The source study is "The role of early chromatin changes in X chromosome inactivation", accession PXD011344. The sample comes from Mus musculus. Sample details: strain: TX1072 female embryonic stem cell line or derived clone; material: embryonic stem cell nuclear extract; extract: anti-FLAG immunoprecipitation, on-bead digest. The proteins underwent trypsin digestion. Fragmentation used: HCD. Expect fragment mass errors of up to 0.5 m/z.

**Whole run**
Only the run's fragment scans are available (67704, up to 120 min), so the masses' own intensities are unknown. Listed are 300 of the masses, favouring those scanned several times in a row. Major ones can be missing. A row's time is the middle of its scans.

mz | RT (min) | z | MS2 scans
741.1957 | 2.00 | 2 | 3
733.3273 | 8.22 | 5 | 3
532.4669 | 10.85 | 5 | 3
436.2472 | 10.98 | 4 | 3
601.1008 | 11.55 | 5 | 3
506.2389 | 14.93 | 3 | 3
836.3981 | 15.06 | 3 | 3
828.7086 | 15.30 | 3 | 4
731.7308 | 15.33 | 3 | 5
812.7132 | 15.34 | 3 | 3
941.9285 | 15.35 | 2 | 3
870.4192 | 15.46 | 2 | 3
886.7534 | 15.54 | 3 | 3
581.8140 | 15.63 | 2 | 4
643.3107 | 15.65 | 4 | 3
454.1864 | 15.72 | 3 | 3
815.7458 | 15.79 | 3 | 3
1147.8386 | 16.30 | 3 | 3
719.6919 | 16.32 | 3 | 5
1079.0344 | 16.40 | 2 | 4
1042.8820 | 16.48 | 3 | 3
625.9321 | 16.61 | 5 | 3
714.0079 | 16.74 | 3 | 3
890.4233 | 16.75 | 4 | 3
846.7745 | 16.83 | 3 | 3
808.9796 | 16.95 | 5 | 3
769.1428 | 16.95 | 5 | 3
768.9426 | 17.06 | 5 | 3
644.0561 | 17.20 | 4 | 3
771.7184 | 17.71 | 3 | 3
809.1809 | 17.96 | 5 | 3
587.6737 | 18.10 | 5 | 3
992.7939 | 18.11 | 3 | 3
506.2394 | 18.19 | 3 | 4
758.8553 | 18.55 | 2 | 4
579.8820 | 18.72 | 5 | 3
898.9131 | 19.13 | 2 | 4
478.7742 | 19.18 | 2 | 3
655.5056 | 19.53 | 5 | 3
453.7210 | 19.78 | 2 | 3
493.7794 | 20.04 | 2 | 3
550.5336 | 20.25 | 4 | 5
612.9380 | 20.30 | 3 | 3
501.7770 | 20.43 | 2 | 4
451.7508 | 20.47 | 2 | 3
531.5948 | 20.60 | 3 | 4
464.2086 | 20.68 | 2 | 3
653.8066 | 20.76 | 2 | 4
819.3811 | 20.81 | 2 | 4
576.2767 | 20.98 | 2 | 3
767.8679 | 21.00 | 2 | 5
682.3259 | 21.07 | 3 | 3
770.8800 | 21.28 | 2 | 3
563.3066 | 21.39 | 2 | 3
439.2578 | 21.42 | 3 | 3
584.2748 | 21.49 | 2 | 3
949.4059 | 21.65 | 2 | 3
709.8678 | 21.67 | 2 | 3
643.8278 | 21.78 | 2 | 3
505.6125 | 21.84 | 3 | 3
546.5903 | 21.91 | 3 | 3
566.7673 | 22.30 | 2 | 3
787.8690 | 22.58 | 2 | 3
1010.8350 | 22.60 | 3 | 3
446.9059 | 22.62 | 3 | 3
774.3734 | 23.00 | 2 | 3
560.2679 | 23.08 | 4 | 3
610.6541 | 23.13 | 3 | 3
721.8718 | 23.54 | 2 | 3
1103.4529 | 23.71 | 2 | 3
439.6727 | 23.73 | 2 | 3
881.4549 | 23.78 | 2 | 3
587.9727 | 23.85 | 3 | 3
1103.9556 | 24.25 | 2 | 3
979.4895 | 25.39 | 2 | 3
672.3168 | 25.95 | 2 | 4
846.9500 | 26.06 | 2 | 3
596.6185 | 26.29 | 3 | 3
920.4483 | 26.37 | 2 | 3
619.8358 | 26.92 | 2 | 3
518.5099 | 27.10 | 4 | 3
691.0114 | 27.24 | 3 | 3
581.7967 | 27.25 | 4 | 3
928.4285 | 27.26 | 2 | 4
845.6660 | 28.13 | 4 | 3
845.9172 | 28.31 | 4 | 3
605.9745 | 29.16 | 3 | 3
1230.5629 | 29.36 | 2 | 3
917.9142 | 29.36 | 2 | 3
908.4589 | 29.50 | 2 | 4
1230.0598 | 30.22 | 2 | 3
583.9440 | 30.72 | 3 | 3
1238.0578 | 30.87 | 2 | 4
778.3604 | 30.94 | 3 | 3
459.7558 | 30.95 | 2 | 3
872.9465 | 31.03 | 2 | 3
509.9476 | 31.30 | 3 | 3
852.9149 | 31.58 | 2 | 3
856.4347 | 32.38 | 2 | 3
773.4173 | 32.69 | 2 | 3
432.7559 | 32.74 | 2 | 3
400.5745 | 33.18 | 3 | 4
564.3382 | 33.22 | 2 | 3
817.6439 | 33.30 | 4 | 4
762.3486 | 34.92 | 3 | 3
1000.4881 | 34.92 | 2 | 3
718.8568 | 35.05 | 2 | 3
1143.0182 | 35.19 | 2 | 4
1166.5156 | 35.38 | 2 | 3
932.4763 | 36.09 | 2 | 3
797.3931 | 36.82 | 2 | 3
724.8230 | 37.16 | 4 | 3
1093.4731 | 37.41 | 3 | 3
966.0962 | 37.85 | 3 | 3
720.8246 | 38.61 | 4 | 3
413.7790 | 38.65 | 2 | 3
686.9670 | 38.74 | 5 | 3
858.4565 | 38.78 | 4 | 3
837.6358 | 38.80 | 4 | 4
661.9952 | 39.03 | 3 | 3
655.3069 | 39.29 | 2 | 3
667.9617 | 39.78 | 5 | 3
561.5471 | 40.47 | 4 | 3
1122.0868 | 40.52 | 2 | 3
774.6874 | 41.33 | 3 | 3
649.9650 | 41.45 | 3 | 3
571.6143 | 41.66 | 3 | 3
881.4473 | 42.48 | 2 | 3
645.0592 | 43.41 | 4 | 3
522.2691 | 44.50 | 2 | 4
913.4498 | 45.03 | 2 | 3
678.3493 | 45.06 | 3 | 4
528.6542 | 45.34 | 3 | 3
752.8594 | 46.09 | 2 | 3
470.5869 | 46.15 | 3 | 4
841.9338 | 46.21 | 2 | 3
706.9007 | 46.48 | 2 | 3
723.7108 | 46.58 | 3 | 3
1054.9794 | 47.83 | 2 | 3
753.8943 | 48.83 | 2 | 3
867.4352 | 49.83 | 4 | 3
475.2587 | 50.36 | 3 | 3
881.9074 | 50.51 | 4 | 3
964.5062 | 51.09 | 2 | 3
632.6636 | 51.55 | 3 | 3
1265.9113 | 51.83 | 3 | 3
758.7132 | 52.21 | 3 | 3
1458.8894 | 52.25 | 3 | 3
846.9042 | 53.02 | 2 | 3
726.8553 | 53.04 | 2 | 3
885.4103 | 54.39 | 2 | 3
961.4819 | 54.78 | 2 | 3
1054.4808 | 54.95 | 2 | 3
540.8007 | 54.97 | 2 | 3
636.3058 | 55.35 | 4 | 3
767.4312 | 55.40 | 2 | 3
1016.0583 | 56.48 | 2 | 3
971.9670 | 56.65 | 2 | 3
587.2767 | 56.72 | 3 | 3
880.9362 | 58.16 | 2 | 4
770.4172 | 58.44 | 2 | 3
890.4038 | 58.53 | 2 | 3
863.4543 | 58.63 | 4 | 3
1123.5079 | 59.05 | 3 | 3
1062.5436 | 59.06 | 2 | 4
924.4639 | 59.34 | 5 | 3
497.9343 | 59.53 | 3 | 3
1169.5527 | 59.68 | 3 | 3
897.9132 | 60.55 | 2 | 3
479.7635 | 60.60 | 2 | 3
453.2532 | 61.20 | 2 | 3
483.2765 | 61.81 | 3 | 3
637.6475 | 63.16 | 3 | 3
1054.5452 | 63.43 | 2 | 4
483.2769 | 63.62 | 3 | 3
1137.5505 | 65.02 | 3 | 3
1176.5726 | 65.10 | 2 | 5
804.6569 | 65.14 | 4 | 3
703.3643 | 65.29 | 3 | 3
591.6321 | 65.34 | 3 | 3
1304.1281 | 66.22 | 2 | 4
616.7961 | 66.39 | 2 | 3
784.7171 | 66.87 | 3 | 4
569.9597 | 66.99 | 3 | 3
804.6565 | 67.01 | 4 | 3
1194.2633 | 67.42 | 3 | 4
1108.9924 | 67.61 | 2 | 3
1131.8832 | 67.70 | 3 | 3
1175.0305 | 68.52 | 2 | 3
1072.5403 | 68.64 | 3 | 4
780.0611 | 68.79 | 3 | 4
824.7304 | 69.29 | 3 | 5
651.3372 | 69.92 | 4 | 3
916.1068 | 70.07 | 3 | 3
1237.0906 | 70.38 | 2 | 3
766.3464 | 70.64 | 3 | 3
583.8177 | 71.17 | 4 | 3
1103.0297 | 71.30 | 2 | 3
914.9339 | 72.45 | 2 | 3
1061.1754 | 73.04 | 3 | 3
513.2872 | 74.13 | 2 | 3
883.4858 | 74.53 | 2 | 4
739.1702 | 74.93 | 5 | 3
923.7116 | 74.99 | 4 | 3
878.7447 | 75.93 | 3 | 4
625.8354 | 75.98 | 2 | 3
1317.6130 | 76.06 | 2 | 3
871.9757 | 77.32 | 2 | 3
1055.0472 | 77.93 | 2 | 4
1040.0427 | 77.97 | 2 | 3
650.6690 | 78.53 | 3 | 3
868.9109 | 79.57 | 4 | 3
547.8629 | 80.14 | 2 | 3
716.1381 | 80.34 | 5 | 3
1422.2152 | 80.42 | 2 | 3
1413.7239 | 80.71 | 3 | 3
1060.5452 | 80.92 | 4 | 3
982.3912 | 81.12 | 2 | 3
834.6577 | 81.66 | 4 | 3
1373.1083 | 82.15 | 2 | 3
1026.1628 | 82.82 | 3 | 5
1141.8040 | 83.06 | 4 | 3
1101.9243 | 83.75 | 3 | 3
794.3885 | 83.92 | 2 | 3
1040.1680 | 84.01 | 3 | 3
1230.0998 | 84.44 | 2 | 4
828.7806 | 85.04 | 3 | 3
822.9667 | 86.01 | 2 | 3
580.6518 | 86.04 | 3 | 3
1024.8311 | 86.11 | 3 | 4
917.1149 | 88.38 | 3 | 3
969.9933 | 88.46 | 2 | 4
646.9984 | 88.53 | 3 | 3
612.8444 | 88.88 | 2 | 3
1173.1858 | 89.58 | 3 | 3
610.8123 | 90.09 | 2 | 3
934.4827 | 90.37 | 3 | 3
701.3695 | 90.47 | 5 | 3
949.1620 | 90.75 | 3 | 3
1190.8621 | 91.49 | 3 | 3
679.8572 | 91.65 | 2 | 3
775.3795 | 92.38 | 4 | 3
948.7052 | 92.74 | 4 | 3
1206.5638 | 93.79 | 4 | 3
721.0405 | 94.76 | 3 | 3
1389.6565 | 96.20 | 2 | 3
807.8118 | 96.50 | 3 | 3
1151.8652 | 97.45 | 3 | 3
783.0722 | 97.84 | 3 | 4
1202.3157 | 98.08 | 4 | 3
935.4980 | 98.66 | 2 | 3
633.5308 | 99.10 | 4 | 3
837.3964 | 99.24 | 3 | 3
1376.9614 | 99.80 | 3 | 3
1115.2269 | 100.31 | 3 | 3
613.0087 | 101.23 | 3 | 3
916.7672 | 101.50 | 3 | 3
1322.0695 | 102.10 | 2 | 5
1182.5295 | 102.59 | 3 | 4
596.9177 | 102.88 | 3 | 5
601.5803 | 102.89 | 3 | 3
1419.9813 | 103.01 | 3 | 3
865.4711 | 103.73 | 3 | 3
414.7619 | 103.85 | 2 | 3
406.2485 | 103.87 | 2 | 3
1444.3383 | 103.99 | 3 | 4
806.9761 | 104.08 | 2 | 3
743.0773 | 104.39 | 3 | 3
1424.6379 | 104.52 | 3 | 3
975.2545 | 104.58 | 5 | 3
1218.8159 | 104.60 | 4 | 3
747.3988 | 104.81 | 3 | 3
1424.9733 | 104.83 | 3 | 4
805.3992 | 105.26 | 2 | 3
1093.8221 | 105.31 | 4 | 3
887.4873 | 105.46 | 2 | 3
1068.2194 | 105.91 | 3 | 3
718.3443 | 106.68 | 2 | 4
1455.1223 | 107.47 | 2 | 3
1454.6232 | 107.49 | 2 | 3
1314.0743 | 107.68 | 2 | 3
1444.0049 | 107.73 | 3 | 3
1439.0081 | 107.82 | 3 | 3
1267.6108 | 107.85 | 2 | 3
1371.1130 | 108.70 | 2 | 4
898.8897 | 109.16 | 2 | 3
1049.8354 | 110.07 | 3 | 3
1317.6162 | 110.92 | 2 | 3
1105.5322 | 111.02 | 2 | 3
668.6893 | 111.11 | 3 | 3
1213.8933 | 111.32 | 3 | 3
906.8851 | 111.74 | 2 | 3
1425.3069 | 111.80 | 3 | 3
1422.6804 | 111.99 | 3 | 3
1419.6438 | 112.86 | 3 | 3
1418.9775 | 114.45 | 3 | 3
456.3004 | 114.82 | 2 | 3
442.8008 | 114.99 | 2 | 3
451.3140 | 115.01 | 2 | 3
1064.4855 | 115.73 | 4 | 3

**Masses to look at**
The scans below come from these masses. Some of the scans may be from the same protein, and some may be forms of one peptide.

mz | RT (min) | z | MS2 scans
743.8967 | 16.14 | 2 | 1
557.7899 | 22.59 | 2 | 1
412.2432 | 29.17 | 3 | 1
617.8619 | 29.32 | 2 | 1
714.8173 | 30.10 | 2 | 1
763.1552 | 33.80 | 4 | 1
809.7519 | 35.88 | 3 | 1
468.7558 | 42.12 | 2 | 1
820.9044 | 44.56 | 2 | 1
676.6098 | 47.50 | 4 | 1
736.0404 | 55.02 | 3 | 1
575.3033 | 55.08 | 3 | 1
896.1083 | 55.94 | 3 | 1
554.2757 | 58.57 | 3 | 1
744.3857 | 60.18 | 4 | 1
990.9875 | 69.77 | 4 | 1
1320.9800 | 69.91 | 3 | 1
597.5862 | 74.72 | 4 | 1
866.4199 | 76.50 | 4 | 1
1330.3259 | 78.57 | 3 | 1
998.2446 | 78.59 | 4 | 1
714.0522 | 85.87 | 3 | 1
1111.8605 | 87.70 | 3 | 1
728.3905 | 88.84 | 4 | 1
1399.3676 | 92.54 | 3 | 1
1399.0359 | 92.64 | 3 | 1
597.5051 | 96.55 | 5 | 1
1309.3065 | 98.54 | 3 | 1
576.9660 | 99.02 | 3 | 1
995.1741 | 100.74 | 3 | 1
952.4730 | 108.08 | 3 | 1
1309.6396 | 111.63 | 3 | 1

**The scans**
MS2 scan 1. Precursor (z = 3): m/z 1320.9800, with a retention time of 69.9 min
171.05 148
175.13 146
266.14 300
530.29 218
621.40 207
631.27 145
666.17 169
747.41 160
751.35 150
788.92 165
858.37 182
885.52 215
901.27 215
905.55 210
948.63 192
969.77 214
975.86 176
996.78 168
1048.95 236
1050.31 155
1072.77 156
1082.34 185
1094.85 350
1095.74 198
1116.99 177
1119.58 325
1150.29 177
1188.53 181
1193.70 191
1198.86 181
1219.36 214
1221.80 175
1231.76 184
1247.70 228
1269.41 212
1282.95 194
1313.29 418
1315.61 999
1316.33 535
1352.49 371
Assignment: HQELLSQQQNFIVATQSAQSFLDQHSHNLTPEER, probability 90%
Annotated peaks: 175.13 -> y1 | 266.14 -> b2 | 530.29 -> y4 | 621.40 -> b5 | 631.27 -> y5 | 858.37 -> y7 | 905.55 -> y15 2+ | 969.77 -> y16 2+ | 1048.95 -> y18 2+ | 1082.34 -> y9 | 1119.58 -> b20 2+ | 1188.53 -> b10-H2O | 1193.70 -> b21 2+ | 1198.86 -> y21 2+ | 1219.36 -> y10

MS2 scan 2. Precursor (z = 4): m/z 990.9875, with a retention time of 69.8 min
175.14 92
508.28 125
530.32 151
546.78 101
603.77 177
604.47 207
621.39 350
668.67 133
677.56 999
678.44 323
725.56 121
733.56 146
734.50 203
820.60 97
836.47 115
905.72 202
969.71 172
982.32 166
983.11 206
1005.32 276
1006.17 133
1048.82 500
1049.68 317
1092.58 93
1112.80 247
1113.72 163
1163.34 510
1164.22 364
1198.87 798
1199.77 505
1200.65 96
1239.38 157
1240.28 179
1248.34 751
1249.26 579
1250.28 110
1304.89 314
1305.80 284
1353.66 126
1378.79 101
The same neutral mass as scan 1, in a different charge state and at about the same time. The peaks in common include that scan's b5, y1, y4, y15 2+, y16 2+, y18 2+ and y21 2+.
Assignment: HQELLSQQQNFIVATQSAQSFLDQHSHNLTPEER, probability 99%
Annotated peaks: 175.14 -> y1 | 508.28 -> b4 | 530.32 -> y4 | 546.78 -> b9 2+ | 603.77 -> b10 2+ | 621.39 -> b5 | 677.56 -> b11 2+ | 836.47 -> b7 | 905.72 -> y15 2+ | 969.71 -> y16 2+ | 1005.32 -> y17 2+ | 1048.82 -> y18 2+ | 1092.58 -> b9 | 1112.80 -> y19 2+ | 1163.34 -> y20 2+ | 1198.87 -> y21 2+ | 1239.38 -> y22-H2O 2+ | 1248.34 -> y22 2+ | 1304.89 -> y23 2+ | 1353.66 -> b11

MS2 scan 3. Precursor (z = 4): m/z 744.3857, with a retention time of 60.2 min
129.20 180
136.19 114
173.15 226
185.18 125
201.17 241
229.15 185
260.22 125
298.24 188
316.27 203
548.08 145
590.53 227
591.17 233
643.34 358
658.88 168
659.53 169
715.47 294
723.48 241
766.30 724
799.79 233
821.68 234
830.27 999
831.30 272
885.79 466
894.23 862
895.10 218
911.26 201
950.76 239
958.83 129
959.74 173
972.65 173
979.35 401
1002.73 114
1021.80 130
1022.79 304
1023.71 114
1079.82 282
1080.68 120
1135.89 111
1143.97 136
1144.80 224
Assignment: IDSLMQENSGLQQTLESVRAEKEQLK, probability 99%
Annotated peaks: 129.20 -> y1-H2O | 201.17 -> a2 | 229.15 -> b2 | 260.22 -> y2 | 298.24 -> b3-H2O | 316.27 -> b3 | 658.88 -> y11 2+ or b12 2+ | 715.47 -> y12 2+ | 766.30 -> y13 2+ | 830.27 -> y14 2+ or b15 2+ | 894.23 -> y15 2+ | 950.76 -> y16 2+ | 979.35 -> y17 2+ | 1022.79 -> y18 2+ | 1079.82 -> y19 2+ | 1143.97 -> y20 2+

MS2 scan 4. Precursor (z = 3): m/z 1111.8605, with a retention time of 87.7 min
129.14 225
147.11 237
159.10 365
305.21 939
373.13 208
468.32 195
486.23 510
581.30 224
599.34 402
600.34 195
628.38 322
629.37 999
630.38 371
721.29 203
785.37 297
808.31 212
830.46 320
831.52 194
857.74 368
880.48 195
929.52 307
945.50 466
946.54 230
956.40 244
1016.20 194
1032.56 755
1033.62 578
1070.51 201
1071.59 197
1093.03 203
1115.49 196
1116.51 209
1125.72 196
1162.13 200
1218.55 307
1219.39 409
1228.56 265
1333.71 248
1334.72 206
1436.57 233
Assignment: ATAELIWLNGKEEEELACDWSDSNPNISAK, probability 90%
Annotated peaks: 129.14 -> y1-H2O | 147.11 -> y1 | 159.10 -> immonium W | 305.21 -> y3 | 373.13 -> b4 | 468.32 -> b5-H2O | 486.23 -> b5 | 581.30 -> b6-H2O | 599.34 -> b6 | 600.34 -> b6 isotope | 629.37 -> y6 | 630.38 -> y6 isotope | 785.37 -> b7 | 830.46 -> y8 | 831.52 -> y8 isotope | 857.74 -> b15 2+ | 880.48 -> b8-H2O | 945.50 -> y9 | 946.54 -> y9 isotope | 1032.56 -> y10 | 1033.62 -> y10 isotope | 1218.55 -> y11 | 1333.71 -> y12 | 1334.72 -> y12 isotope | 1436.57 -> y13

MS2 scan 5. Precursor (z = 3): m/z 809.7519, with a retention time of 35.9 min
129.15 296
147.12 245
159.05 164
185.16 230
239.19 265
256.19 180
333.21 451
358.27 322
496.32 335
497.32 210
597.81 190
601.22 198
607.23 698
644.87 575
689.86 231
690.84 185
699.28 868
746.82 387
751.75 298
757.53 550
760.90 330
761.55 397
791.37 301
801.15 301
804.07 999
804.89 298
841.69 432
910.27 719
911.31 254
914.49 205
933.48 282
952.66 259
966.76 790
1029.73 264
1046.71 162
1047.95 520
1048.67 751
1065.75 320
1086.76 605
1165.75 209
Assignment: VRPLNSREEELGEATHIYWK, probability 90%
Annotated peaks: 147.12 -> y1 | 159.05 -> immonium W | 256.19 -> b2 | 333.21 -> y2 | 496.32 -> y3 | 607.23 -> b16 3+ | 644.87 -> b17 3+ | 699.28 -> b18 3+ | 746.82 -> y5 or b13-H2O 2+ | 791.37 -> b14 2+ | 804.07 -> precursor-H2O 3+ | 841.69 -> b15 2+ | 910.27 -> b16 2+ | 952.66 -> b8 | 966.76 -> b17 2+ | 1047.95 -> y8 or b18 2+ | 1086.76 -> y18 2+

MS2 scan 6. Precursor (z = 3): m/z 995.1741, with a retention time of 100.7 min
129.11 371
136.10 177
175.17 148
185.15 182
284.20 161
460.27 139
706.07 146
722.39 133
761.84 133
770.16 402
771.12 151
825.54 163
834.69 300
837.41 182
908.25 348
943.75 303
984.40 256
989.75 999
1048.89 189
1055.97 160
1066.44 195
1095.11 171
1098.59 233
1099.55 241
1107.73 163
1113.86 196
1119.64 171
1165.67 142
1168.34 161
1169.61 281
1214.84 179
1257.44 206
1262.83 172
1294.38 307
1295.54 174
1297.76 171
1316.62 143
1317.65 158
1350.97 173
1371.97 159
Assignment: KLNDALDRLEELKEFANFDFDVWR, probability 99%
Annotated peaks: 175.17 -> y1 | 460.27 -> y3 | 706.07 -> b12 2+ | 722.39 -> y5 | 770.16 -> b13 2+ | 825.54 -> b14-H2O 2+ | 834.69 -> b14 2+ | 837.41 -> y6 | 908.25 -> b15 2+ | 943.75 -> b16 2+ | 984.40 -> y7 | 1098.59 -> y8 | 1107.73 -> y17 2+ | 1169.61 -> y9 | 1257.44 -> y20 2+ | 1262.83 -> b21 2+ | 1297.76 -> b11 | 1316.62 -> y10 | 1371.97 -> y22 2+

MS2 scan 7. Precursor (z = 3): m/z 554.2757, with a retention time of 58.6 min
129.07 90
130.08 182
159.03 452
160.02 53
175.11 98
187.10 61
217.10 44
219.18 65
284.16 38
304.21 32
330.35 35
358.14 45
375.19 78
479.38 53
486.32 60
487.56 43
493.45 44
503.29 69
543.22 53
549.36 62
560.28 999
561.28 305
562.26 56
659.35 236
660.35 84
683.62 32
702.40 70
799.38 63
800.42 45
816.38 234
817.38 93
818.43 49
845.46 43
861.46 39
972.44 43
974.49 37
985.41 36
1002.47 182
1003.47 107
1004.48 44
Assignment: KLEDLCNWVGQAER, probability 99%
Annotated peaks: 159.03 -> immonium W | 175.11 -> y1 | 304.21 -> y2 | 330.35 -> y6 2+ | 358.14 -> y3-NH3 | 375.19 -> y3 | 503.29 -> y4 | 543.22 -> y5-NH3 | 560.28 -> y5 | 561.28 -> y5 isotope | 659.35 -> y6 | 660.35 -> y6 isotope | 702.40 -> b6 | 799.38 -> b7-NH3 | 816.38 -> b7 | 817.38 -> b7 isotope | 845.46 -> y7 | 985.41 -> b8-NH3 | 1002.47 -> b8 | 1003.47 -> b8 isotope

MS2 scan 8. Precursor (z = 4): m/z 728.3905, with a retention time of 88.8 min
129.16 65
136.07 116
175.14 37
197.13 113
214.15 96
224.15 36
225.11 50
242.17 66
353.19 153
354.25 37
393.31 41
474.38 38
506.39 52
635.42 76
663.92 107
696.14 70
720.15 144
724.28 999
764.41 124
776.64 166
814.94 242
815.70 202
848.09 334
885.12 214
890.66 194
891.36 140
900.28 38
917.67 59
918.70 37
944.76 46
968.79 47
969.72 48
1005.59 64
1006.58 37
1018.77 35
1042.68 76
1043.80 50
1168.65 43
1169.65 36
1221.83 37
Assignment: QLQVDLQILRDEKYYQLEELAFR, probability 99%
Annotated peaks: 136.07 -> immonium Y | 175.14 -> y1 | 197.13 -> y3 2+ | 214.15 -> a2 | 224.15 -> b2-H2O | 225.11 -> b2-NH3 | 242.17 -> b2 | 353.19 -> b3-NH3 | 354.25 -> b3-NH3 isotope | 393.31 -> y3 | 506.39 -> y4 | 635.42 -> y5 | 696.14 -> y16 3+ | 724.28 -> precursor-H2O 4+ | 764.41 -> y6 | 776.64 -> y18 3+ | 814.94 -> y19 3+ | 848.09 -> y20 3+ | 890.66 -> y21 3+ | 1005.59 -> y8 | 1006.58 -> y8 isotope | 1168.65 -> y9 | 1169.65 -> y9 isotope | 1221.83 -> y19 2+

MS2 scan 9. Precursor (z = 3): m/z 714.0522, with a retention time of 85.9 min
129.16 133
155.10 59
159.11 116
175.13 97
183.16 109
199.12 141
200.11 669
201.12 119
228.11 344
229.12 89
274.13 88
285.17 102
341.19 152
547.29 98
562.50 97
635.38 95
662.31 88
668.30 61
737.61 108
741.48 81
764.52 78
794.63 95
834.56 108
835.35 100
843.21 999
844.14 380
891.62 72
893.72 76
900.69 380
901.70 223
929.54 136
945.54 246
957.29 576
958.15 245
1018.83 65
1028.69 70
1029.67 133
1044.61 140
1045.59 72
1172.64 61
Assignment: NLIDPNTAEKVGLLDLMQR, probability 99%
Annotated peaks: 175.13 -> y1 | 200.11 -> a2 | 228.11 -> b2 | 274.13 -> y4 2+ | 285.17 -> y2-H2O | 341.19 -> b3 | 547.29 -> y4 | 562.50 -> y15 3+ | 662.31 -> y5 | 737.61 -> y13 2+ | 794.63 -> y14 2+ | 843.21 -> y15 2+ | 891.62 -> y16-H2O 2+ | 900.69 -> y16 2+ | 945.54 -> y8 | 957.29 -> y17 2+ | 1044.61 -> y9 | 1045.59 -> y9 isotope | 1172.64 -> y10

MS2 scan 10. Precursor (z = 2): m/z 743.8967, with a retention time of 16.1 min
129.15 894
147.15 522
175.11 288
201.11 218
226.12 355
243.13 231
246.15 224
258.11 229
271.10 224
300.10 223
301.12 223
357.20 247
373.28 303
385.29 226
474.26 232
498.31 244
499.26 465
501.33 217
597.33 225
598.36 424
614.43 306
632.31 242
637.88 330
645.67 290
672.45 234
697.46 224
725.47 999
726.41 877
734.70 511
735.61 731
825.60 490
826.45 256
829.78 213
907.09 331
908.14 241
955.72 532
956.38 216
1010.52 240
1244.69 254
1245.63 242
Assignment: NQGLALERVETEK, probability 90%
Annotated peaks: 129.15 -> y1-H2O | 147.15 -> y1 | 226.12 -> b2-NH3 | 243.13 -> b2 | 258.11 -> y2-H2O | 300.10 -> b3 | 385.29 -> a4 | 597.33 -> b6 | 734.70 -> precursor-H2O 2+ | 1244.69 -> y11 | 1245.63 -> y11 isotope

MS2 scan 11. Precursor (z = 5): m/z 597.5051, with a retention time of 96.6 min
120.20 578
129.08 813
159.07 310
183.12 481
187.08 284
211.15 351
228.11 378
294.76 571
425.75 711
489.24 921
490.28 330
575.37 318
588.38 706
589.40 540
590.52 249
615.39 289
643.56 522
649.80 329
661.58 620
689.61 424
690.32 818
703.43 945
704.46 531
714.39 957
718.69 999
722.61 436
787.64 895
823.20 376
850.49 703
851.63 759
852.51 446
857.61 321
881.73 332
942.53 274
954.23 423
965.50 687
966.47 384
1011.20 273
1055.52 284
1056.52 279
Assignment: LNDALDRLEELKEFANFDFDVWRK, probability 90%
Annotated peaks: 120.20 -> immonium F | 129.08 -> y1-H2O | 159.07 -> immonium W | 211.15 -> b2-NH3 | 228.11 -> b2 | 294.76 -> y4 2+ | 425.75 -> y6 2+ | 489.24 -> y3 | 490.28 -> y3 isotope | 588.38 -> y4 | 703.43 -> y5 | 704.46 -> y5 isotope | 787.64 -> y12 2+ | 850.49 -> y6 | 851.63 -> y13 2+ | 857.61 -> y20 3+ | 965.50 -> y7 | 966.47 -> y7 isotope

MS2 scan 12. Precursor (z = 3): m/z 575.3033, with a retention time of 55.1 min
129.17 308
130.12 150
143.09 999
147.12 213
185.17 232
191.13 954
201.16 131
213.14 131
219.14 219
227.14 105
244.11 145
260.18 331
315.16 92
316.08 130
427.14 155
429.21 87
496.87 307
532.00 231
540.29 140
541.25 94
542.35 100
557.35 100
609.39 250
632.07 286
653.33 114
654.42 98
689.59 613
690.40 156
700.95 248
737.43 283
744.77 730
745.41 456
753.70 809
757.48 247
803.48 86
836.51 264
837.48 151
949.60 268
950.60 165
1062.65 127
Assignment: SMQDAELLVKGYEIK, probability 99%
Annotated peaks: 129.17 -> y1-H2O | 147.12 -> y1 | 191.13 -> a2 | 201.16 -> b2-H2O | 219.14 -> b2 | 260.18 -> y2 | 532.00 -> y9 2+ | 609.39 -> y5 | 632.07 -> y11 2+ | 689.59 -> y12 2+ | 737.43 -> y6 | 753.70 -> y13 2+ | 836.51 -> y7 | 837.48 -> y7 isotope | 949.60 -> y8 | 950.60 -> y8 isotope | 1062.65 -> y9

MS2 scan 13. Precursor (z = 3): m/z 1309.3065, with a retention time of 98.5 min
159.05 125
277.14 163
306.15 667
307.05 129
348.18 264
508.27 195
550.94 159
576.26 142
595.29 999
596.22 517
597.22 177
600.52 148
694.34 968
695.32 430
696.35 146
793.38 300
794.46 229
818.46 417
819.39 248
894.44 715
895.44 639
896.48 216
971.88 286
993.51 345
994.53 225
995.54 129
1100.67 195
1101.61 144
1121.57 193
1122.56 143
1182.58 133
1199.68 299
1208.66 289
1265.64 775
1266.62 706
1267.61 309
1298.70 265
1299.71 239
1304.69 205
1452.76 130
Assignment: LYAVEKNPNAVVTLENWQFEEWGSQVTVVSSDMR, probability 99%
Annotated peaks: 159.05 -> immonium W | 277.14 -> b2 | 306.15 -> y2 | 348.18 -> b3 | 508.27 -> y4 | 550.94 -> b10 2+ | 576.26 -> b5 | 595.29 -> y5 | 596.22 -> y5 isotope | 600.52 -> b11 2+ | 694.34 -> y6 | 695.32 -> y6 isotope | 793.38 -> y7 | 818.46 -> b7 | 819.39 -> b7 isotope | 894.44 -> y8 | 971.88 -> b17 2+ | 993.51 -> y9 | 994.53 -> y9 isotope | 1100.67 -> b10 | 1101.61 -> b10 isotope | 1121.57 -> y10 | 1122.56 -> y10 isotope | 1182.58 -> b11-NH3 | 1199.68 -> b11 | 1208.66 -> y11 | 1265.64 -> y12 | 1266.62 -> y12 isotope | 1298.70 -> b12 | 1299.71 -> b12 isotope

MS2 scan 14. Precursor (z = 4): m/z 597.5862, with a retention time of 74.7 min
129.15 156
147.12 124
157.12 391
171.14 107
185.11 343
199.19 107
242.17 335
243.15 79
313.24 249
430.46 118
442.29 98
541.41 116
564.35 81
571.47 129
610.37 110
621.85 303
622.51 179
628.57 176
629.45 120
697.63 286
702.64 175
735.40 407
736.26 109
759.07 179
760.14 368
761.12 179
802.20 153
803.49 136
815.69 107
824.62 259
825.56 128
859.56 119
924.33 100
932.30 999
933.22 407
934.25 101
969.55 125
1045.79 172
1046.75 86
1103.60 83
Assignment: IALGAVPYKEEIEDLKMQLVK, probability 90%
Annotated peaks: 129.15 -> y1-H2O | 147.12 -> y1 | 157.12 -> a2 | 185.11 -> b2 | 430.46 -> y7 2+ | 621.85 -> y15 3+ | 622.51 -> b7 | 697.63 -> y18 3+ | 735.40 -> y19 3+ | 759.07 -> y20 3+ | 802.20 -> y13 2+ | 859.56 -> y7 | 932.30 -> y15 2+ | 1045.79 -> y18 2+ | 1103.60 -> y9

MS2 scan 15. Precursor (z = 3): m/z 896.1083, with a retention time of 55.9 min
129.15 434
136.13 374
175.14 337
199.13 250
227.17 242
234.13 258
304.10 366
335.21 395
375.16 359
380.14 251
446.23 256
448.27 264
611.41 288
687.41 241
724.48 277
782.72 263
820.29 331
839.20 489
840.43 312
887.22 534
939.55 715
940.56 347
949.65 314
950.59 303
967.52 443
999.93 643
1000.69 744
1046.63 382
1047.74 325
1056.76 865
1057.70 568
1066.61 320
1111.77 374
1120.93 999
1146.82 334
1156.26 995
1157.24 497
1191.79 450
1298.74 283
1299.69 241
Assignment: GDMAAQITTRQETTDVQDLYITSK at M+1, probability 99%
Annotated peaks: 129.15 -> y1-H2O | 136.13 -> immonium Y | 234.13 -> y2 | 304.10 -> b3 | 335.21 -> y3 | 375.16 -> b4 | 446.23 -> b5 | 448.27 -> y4 | 611.41 -> y5 | 687.41 -> b7 | 724.48 -> y6 | 949.65 -> y16 2+ | 967.52 -> y8 | 999.93 -> y17 2+ | 1056.76 -> y18 2+ | 1066.61 -> y9 | 1120.93 -> y19 2+ | 1156.26 -> y20 2+ | 1191.79 -> y21 2+

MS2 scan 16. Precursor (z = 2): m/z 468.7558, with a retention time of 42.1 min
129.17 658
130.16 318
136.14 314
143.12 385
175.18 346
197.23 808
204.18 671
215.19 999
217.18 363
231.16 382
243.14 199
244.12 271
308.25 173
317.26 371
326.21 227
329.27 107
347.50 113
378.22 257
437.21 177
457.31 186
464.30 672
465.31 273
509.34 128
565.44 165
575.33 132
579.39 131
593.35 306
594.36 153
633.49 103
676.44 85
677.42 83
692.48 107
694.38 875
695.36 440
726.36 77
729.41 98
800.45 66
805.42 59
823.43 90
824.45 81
Assignment: EITEFLGK, probability 98%
Annotated peaks: 129.17 -> y1-H2O | 204.18 -> y2 | 215.19 -> a2 | 243.14 -> b2 | 317.26 -> y3 | 326.21 -> b3-H2O | 464.30 -> y4 | 465.31 -> y4 isotope | 575.33 -> y5-H2O | 593.35 -> y5 | 594.36 -> y5 isotope | 676.44 -> y6-H2O | 694.38 -> y6 | 695.36 -> y6 isotope

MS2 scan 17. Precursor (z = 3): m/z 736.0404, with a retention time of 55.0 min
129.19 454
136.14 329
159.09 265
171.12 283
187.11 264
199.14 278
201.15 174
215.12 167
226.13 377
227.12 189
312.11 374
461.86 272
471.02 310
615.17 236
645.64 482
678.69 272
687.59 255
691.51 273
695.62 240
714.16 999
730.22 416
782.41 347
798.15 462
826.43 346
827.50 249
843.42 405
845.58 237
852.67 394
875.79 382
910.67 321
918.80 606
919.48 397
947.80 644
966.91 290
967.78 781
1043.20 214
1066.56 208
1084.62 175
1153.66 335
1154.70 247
Assignment: QFHETAEPISDFLSVTEKK, probability 90%
Annotated peaks: 129.19 -> y1-H2O | 471.02 -> b8 2+ | 687.59 -> b18 3+ or y18-H2O 3+ | 691.51 -> y6 | 714.16 -> b6 | 730.22 -> precursor-H2O 3+ | 782.41 -> y14 2+ | 843.42 -> b7 | 966.91 -> b17 2+ | 1066.56 -> y9 | 1153.66 -> y10 | 1154.70 -> y10 isotope

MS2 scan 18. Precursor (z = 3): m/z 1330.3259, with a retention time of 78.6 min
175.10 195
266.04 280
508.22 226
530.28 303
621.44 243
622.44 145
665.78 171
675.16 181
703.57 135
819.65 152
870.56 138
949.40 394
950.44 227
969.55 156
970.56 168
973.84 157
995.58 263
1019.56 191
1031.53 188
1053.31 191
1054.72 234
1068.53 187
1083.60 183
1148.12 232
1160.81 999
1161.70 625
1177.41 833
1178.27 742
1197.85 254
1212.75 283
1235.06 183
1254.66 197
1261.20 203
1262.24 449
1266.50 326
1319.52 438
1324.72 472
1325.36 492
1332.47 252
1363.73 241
Assignment: HQELLSQQQNFIVATQSVQSFLDQHSHNLTPEER, probability 90%
Annotated peaks: 175.10 -> y1 | 266.04 -> b2 | 508.22 -> b4 | 530.28 -> y4 | 621.44 -> b5 | 969.55 -> y16 2+ | 995.58 -> y8 | 1177.41 -> y20 2+ | 1212.75 -> y21 2+ | 1262.24 -> y22 2+ | 1324.72 -> precursor-H2O 3+

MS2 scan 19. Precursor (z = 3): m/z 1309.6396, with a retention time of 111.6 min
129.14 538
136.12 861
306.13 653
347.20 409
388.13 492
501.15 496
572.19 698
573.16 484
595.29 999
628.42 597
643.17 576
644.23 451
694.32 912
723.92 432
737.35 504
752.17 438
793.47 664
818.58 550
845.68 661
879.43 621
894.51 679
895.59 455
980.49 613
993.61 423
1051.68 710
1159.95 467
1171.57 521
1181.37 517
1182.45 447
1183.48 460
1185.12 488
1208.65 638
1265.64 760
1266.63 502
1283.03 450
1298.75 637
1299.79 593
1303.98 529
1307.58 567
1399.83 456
Assignment: LYAVEKNPNAVVTLENWQFEEWGSQVTVVSSDMR at M+1, probability 60%; or LYAVEKNPNAVVTLEN(deam)WQFEEWGSQVTVVSSDMR, probability 10%; or LYAVEKNPNAVVTLENWQ(deam)FEEWGSQVTVVSSDMR, probability 10%
Annotated peaks (first sequence): 136.12 -> immonium Y | 306.13 -> y2 | 595.29 -> y5 | 694.32 -> y6 | 793.47 -> y7 | 818.58 -> b7 | 894.51 -> y8 | 895.59 -> y8 isotope | 993.61 -> y9 | 1208.65 -> y11 | 1265.64 -> y12 | 1266.63 -> y12 isotope | 1298.75 -> b12 | 1299.79 -> b12 isotope | 1399.83 -> b13

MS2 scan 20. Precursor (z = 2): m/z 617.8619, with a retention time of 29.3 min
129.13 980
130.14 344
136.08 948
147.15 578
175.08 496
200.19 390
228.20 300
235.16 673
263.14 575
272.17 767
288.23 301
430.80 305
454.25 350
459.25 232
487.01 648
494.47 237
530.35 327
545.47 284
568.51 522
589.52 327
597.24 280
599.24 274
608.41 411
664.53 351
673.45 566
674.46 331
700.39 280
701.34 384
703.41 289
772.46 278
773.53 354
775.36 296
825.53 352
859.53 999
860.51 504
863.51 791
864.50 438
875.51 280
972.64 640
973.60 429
Assignment: VYISELKNIR, probability 99%
Annotated peaks: 136.08 -> immonium Y | 175.08 -> y1 | 235.16 -> a2 | 263.14 -> b2 | 288.23 -> y2 | 487.01 -> y8 2+ | 530.35 -> y4 | 568.51 -> y9 2+ | 772.46 -> y6 | 859.53 -> y7 | 860.51 -> y7 isotope | 972.64 -> y8 | 973.60 -> y8 isotope

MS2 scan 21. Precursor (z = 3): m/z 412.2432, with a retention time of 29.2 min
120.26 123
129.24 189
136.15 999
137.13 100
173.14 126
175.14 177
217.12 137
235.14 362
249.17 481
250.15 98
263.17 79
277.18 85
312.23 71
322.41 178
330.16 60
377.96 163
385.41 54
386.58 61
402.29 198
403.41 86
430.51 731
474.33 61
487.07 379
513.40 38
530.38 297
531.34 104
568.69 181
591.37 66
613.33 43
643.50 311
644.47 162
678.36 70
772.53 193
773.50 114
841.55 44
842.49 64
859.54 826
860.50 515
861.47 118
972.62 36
The same neutral mass as scan 20, in a different charge state and at about the same time. Recurring here: that scan's b2, y1, y4, y6, y7, y8, y8 2+ and y9 2+.
Assignment: VYISELKNIR, probability 99%
Annotated peaks: 136.15 -> immonium Y | 175.14 -> y1 | 235.14 -> a2 | 263.17 -> b2 | 322.41 -> y5 2+ | 377.96 -> y6-H2O 2+ | 385.41 -> y3-NH3 | 386.58 -> y6 2+ | 402.29 -> y3 | 430.51 -> y7 2+ | 474.33 -> b8 2+ | 487.07 -> y8 2+ | 513.40 -> y4-NH3 | 530.38 -> y4 | 531.34 -> y4 isotope | 568.69 -> y9 2+ | 643.50 -> y5 | 644.47 -> y5 isotope | 772.53 -> y6 | 773.50 -> y6 isotope | 841.55 -> y7-H2O | 842.49 -> y7-NH3 | 859.54 -> y7 | 860.50 -> y7 isotope | 972.62 -> y8

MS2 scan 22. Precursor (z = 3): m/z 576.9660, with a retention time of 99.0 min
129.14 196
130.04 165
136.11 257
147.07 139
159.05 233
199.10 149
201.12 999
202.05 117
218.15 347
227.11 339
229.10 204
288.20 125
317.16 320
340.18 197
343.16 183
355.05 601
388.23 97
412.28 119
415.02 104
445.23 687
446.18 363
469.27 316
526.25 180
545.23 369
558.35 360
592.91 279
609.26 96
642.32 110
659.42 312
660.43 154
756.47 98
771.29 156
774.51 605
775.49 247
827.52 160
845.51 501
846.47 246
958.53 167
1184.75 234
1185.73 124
Assignment: DLNCVPEIADTLGAVAK, probability 99%
Annotated peaks: 129.14 -> y1-H2O | 147.07 -> y1 | 159.05 -> y3 2+ | 201.12 -> a2 | 218.15 -> y2 | 229.10 -> b2 | 317.16 -> y3 | 343.16 -> b3 | 388.23 -> y4 | 445.23 -> y5 | 469.27 -> b9-H2O 2+ | 545.23 -> b5 | 558.35 -> y6 | 592.91 -> y12 2+ | 642.32 -> b6 or y13 2+ | 659.42 -> y7 | 660.43 -> y7 isotope | 756.47 -> b15 2+ or y8-H2O | 771.29 -> b7 | 774.51 -> y8 | 775.49 -> y8 isotope | 845.51 -> y9 | 846.47 -> y9 isotope | 958.53 -> y10 | 1184.75 -> y12 | 1185.73 -> y12 isotope

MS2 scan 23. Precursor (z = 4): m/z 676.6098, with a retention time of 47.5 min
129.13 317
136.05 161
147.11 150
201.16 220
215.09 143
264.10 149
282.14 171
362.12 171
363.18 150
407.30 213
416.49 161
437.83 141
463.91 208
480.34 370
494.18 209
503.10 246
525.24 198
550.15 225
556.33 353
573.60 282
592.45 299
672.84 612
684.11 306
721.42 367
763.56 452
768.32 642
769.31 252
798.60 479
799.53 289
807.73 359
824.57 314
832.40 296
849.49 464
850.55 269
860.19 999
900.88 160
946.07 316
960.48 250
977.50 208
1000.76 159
Assignment: TRVAQKELEEAVTSALQQETEKSK, probability 99%
Annotated peaks: 129.13 -> y1-H2O | 147.11 -> y1 | 407.30 -> b7 2+ | 463.91 -> b8 2+ | 556.33 -> b5 | 592.45 -> y5 | 721.42 -> y6 | 798.60 -> b15-H2O 2+ | 807.73 -> b15 2+ | 832.40 -> y7-NH3 | 849.49 -> y7 | 850.55 -> y7 isotope | 946.07 -> y17 2+ | 960.48 -> y8-NH3 | 977.50 -> y8

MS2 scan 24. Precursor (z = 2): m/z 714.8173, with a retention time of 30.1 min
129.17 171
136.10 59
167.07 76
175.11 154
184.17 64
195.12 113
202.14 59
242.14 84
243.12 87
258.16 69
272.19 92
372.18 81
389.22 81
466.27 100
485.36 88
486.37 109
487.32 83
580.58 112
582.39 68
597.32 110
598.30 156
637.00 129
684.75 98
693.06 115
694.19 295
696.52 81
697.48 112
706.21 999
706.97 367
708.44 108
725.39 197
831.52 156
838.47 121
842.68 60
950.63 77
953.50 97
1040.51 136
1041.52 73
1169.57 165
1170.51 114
Assignment: QMESDIQMYQR, probability 99%
Annotated peaks: 136.10 -> immonium Y | 175.11 -> y1 | 242.14 -> b2-H2O | 243.12 -> b2-NH3 | 372.18 -> b3-NH3 | 389.22 -> b3 | 466.27 -> y3 | 597.32 -> y4 | 706.21 -> precursor-H2O 2+ | 708.44 -> y5-NH3 | 725.39 -> y5 | 838.47 -> y6 | 953.50 -> y7 | 1040.51 -> y8 | 1041.52 -> y8 isotope | 1169.57 -> y9 | 1170.51 -> y9 isotope

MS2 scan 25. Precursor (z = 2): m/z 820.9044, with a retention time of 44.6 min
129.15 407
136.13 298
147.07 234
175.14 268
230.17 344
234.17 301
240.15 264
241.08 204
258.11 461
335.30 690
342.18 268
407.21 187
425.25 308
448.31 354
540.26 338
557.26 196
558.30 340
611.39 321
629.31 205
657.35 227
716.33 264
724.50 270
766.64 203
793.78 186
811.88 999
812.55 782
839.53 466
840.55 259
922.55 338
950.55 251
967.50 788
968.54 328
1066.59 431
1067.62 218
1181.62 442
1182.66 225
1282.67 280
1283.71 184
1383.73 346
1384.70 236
Assignment: QETTDVQDLYITSK, probability 99%
Annotated peaks: 129.15 -> y1-H2O | 136.13 -> immonium Y | 147.07 -> y1 | 230.17 -> a2 | 234.17 -> y2 | 240.15 -> b2-H2O | 258.11 -> b2 | 335.30 -> y3 | 342.18 -> b3-NH3 | 448.31 -> y4 | 557.26 -> b5-H2O | 558.30 -> b5-NH3 | 611.39 -> y5 | 657.35 -> b6-NH3 | 724.50 -> y6 | 811.88 -> precursor-H2O 2+ | 839.53 -> y7 | 840.55 -> y7 isotope | 950.55 -> y8-NH3 | 967.50 -> y8 | 968.54 -> y8 isotope | 1066.59 -> y9 | 1067.62 -> y9 isotope | 1181.62 -> y10 | 1182.66 -> y10 isotope | 1282.67 -> y11 | 1283.71 -> y11 isotope | 1383.73 -> y12 | 1384.70 -> y12 isotope

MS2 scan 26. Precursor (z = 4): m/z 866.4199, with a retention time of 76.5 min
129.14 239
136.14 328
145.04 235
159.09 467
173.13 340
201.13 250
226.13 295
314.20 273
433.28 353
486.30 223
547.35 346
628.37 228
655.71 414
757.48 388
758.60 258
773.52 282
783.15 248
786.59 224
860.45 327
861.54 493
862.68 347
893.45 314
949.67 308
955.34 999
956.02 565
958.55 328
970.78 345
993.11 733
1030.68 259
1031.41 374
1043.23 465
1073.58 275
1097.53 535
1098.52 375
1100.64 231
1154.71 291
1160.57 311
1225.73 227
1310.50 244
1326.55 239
Assignment: ATAELIWLNGKEEEELACDWSDSNPNISAKK at M+1, probability 85%
Annotated peaks: 129.14 -> y1-H2O | 145.04 -> a2 | 159.09 -> immonium W | 173.13 -> b2 | 226.13 -> b3-H2O | 433.28 -> y4 | 486.30 -> b5 | 757.48 -> y7 | 783.15 -> y14 2+ | 893.45 -> y24 3+ | 949.67 -> b17 2+ | 955.34 -> y25 3+ | 958.55 -> y9 | 993.11 -> y26 3+ | 1030.68 -> y27 3+ | 1073.58 -> y10 | 1097.53 -> y29 3+ | 1160.57 -> y11 | 1225.73 -> y22 2+

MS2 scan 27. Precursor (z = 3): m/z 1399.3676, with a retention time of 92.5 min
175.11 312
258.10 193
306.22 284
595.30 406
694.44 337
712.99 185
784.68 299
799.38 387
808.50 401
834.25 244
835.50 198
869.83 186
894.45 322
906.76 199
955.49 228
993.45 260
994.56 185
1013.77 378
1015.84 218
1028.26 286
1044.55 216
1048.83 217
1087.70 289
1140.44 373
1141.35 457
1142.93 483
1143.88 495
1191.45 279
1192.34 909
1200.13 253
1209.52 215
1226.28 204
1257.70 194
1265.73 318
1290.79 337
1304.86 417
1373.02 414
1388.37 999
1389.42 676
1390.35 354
Against scan 13, this peptide measures about 270.18 Da heavier. Shared peaks include scan 13's y2, y5, y6, y8 and y12.
Assignment: IRLYAVEKNPN(deam)AVVTLENWQFEEWGSQVTVVSSDMR, probability 50%; or IRLYAVEKN(deam)PNAVVTLENWQFEEWGSQVTVVSSDMR, probability 10%; or IRLYAVEKNPNAVVTLEN(deam)WQFEEWGSQVTVVSSDMR, probability 10%
Same sequence; the site is what is uncertain.
Annotated peaks (first sequence): 175.11 -> y1 | 306.22 -> y2 | 595.30 -> y5 | 694.44 -> y6 | 894.45 -> y8 | 993.45 -> y9 or y17 2+ | 1013.77 -> b18 2+ | 1087.70 -> b9 | 1142.93 -> y19 2+ | 1265.73 -> y12 | 1373.02 -> b23 2+

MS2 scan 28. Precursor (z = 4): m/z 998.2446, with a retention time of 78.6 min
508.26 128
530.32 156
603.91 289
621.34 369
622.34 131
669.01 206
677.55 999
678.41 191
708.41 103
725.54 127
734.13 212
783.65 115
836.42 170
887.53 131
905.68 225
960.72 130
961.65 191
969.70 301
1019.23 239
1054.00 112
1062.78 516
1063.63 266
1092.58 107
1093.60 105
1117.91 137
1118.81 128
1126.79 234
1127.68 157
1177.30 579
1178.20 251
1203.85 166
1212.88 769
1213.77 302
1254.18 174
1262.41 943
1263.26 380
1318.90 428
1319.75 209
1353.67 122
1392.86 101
Assignment: HQELLSQQQNFIVATQSVQSFLDQHSHNLTPEER at M+1, probability 65%; or HQELLSQQQNFIVATQSVQSFLDQHSHN(deam)LTPEER, probability 5%; or HQELLSQQQNFIVATQSVQ(deam)SFLDQHSHNLTPEER, probability 5%; or HQELLSQQQNFIVATQSVQSFLDQ(deam)HSHNLTPEER, probability 5%
Annotated peaks (first sequence): 508.26 -> b4 | 530.32 -> y4 | 603.91 -> b10 2+ | 621.34 -> b5 | 622.34 -> b5 isotope | 677.55 -> b11 2+ | 708.41 -> b6 | 734.13 -> b12 2+ | 783.65 -> b13 2+ | 836.42 -> b7 | 905.68 -> y15 2+ | 969.70 -> y16 2+ | 1019.23 -> y17 2+ | 1062.78 -> y18 2+ | 1092.58 -> b9 | 1126.79 -> y19 2+ | 1177.30 -> y20 2+ | 1212.88 -> y21 2+ | 1262.41 -> y22 2+ | 1318.90 -> y23 2+ | 1353.67 -> b11

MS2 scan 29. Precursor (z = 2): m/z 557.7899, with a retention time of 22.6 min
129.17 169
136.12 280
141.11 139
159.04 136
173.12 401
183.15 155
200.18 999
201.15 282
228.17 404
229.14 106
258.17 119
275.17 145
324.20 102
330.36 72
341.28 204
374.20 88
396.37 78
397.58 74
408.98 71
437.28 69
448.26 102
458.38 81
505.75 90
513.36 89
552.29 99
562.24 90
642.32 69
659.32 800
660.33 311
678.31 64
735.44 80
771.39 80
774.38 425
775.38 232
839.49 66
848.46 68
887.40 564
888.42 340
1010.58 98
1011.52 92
Assignment: NLIDPNTAEK, probability 99%
Annotated peaks: 129.17 -> y1-H2O | 200.18 -> a2 | 228.17 -> b2 | 258.17 -> y2-H2O | 324.20 -> b3-NH3 | 341.28 -> b3 | 448.26 -> y4 | 562.24 -> y5 | 642.32 -> y6-NH3 | 659.32 -> y6 | 660.33 -> y6 isotope | 774.38 -> y7 | 775.38 -> y7 isotope | 839.49 -> b8 | 887.40 -> y8 | 888.42 -> y8 isotope

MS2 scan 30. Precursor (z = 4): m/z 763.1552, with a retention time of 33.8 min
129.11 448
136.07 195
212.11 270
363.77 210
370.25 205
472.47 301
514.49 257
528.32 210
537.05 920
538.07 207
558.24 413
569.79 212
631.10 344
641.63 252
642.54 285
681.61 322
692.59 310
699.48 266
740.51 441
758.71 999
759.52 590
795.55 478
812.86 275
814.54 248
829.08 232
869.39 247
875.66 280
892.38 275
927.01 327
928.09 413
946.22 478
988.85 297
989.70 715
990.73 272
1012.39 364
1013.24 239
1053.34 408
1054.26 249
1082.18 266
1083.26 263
Assignment: KNVRDEAGRPVQTPAEIDEGFPLTRPR at M+1, probability 80%
Annotated peaks: 370.25 -> y6 2+ | 472.47 -> y8 2+ | 537.05 -> y9 2+ | 642.54 -> y5 | 758.71 -> precursor-H2O 4+ | 812.86 -> y22 3+ | 988.85 -> b18 2+ | 1012.39 -> y18 2+ | 1053.34 -> b19 2+ | 1082.18 -> b20 2+

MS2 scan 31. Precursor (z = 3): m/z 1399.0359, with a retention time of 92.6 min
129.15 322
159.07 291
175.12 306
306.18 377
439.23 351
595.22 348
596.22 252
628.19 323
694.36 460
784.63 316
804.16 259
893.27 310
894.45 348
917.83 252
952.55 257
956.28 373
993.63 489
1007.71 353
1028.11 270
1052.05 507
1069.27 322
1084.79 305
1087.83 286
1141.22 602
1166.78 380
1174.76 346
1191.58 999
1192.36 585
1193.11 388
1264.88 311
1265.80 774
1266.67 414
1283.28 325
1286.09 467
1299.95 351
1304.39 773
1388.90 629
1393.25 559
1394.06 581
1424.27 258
Against scan 13, this peptide measures about 269.19 Da heavier. The peaks in common include that scan's y2, y5, y6, y8 and y9. Moved by the same mass: that scan's b7 to 1087.83 (b9 here).
Assignment: IRLYAVEKNPNAVVTLENWQFEEWGSQVTVVSSDMR, probability 90%
Annotated peaks: 159.07 -> immonium W | 175.12 -> y1 | 306.18 -> y2 | 595.22 -> y5 | 694.36 -> y6 | 784.63 -> b14 2+ | 894.45 -> y8 | 956.28 -> b17 2+ | 993.63 -> y9 | 1087.83 -> b9 | 1393.25 -> precursor-H2O 3+

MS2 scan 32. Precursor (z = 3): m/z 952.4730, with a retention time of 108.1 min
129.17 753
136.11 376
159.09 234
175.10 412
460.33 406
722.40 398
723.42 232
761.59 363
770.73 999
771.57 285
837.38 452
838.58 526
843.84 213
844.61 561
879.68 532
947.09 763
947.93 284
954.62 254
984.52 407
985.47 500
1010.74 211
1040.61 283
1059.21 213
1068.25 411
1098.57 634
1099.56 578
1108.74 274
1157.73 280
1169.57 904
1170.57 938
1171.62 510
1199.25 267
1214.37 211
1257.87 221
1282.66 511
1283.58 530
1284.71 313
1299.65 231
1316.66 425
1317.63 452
Relative to scan 11, the neutral mass is about 128.09 Da lighter. Moved by the same mass: scan 11's y4 to 460.33 (y3 here), y6 to 722.40 (y5 here), y7 to 837.38 (y6 here).
Assignment: LNDALDRLEELKEFANFDFDVWR, probability 99%
Annotated peaks: 159.09 -> immonium W | 175.10 -> y1 | 460.33 -> y3 | 722.40 -> y5 | 770.73 -> b13 2+ | 837.38 -> y6 | 838.58 -> y20 3+ | 843.84 -> y13 2+ or b14 2+ | 879.68 -> b15 2+ | 984.52 -> y7 | 1040.61 -> b9 | 1098.57 -> y8 | 1169.57 -> y9 or b10 | 1282.66 -> b11 | 1299.65 -> y10-NH3 | 1316.66 -> y10

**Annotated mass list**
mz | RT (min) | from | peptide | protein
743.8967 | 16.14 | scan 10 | NQGLALERVETEK | Cenpe
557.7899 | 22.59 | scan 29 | NLIDPNTAEK | Macf1
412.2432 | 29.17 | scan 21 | VYISELKNIR | Macf1
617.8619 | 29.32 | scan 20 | VYISELKNIR | Macf1
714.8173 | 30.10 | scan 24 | QMESDIQMYQR | Cenpe
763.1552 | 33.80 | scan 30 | KNVRDEAGRPVQTPAEIDEGFPLTRPR at M+1 (uncertain) | LOC72520 protein (Q811J2), if the peptide is right
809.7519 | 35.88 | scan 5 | VRPLNSREEELGEATHIYWK | Cenpe
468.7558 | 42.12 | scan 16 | EITEFLGK | Cenpe
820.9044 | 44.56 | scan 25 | QETTDVQDLYITSK | Macf1
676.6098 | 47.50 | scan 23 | TRVAQKELEEAVTSALQQETEKSK | Macf1
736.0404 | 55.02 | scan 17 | QFHETAEPISDFLSVTEKK | a variant or close relative of Macf1
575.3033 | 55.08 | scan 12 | SMQDAELLVKGYEIK | Macf1
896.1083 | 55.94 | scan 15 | GDMAAQITTRQETTDVQDLYITSK at M+1 | Macf1
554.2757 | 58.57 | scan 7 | KLEDLCNWVGQAER | Macf1
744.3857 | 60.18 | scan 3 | IDSLMQENSGLQQTLESVRAEKEQLK | Cenpe
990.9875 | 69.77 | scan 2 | HQELLSQQQNFIVATQSAQSFLDQHSHNLTPEER | a variant or close relative of Macf1
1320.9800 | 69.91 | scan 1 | HQELLSQQQNFIVATQSAQSFLDQHSHNLTPEER | a variant or close relative of Macf1
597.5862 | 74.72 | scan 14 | IALGAVPYKEEIEDLKMQLVK | Cenpe
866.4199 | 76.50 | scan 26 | ATAELIWLNGKEEEELACDWSDSNPNISAKK at M+1 | Macf1
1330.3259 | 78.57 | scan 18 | HQELLSQQQNFIVATQSVQSFLDQHSHNLTPEER | Macf1
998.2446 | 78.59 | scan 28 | HQELLSQQQNFIVATQSVQSFLDQHSHNLTPEER at M+1 (uncertain) | Macf1, if the peptide is right
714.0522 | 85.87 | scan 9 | NLIDPNTAEKVGLLDLMQR | Macf1
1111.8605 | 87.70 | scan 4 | ATAELIWLNGKEEEELACDWSDSNPNISAK | Macf1
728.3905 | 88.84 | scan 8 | QLQVDLQILRDEKYYQLEELAFR | Macf1
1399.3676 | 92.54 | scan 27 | IRLYAVEKNPN(deam)AVVTLENWQFEEWGSQVTVVSSDMR (uncertain) | Prmt5, if the peptide is right
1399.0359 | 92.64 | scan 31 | IRLYAVEKNPNAVVTLENWQFEEWGSQVTVVSSDMR | Prmt5
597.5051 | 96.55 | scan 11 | LNDALDRLEELKEFANFDFDVWRK | a variant or close relative of Macf1
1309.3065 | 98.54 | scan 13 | LYAVEKNPNAVVTLENWQFEEWGSQVTVVSSDMR | Prmt5
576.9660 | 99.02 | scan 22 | DLNCVPEIADTLGAVAK | Prmt5
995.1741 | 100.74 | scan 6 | KLNDALDRLEELKEFANFDFDVWR | a variant or close relative of Macf1
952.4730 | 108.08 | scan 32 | LNDALDRLEELKEFANFDFDVWR | a variant or close relative of Macf1
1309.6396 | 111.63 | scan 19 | LYAVEKNPNAVVTLENWQFEEWGSQVTVVSSDMR at M+1 (modification uncertain) | Prmt5

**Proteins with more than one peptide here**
- Scans 1, 2, 4, 6, 7, 8, 9, 11, 12, 15, 17, 18, 20, 21, 23, 25, 26, 29 and 32: 17 peptides of Microtubule-actin cross-linking factor 1, isoforms 1/2/3/4 (Macf1, Q9QXZ0) or of its close relatives. Scan 28 may belong here too.
- Scans 3, 5, 10, 14, 16 and 24: 6 peptides of Centromere-associated protein E (Cenpe, Q6RT24). These scans cover residues 13-32, 667-677, 1040-1065, 1164-1176, 2102-2109 and 2222-2242 of its 2474 residues.
- Scans 13, 19, 22 and 31: 3 peptides of Protein arginine N-methyltransferase 5 (Prmt5, Q8CIG8). These scans cover residues 19-35 and 386-421 of its 637 residues. Scan 27 may belong here too.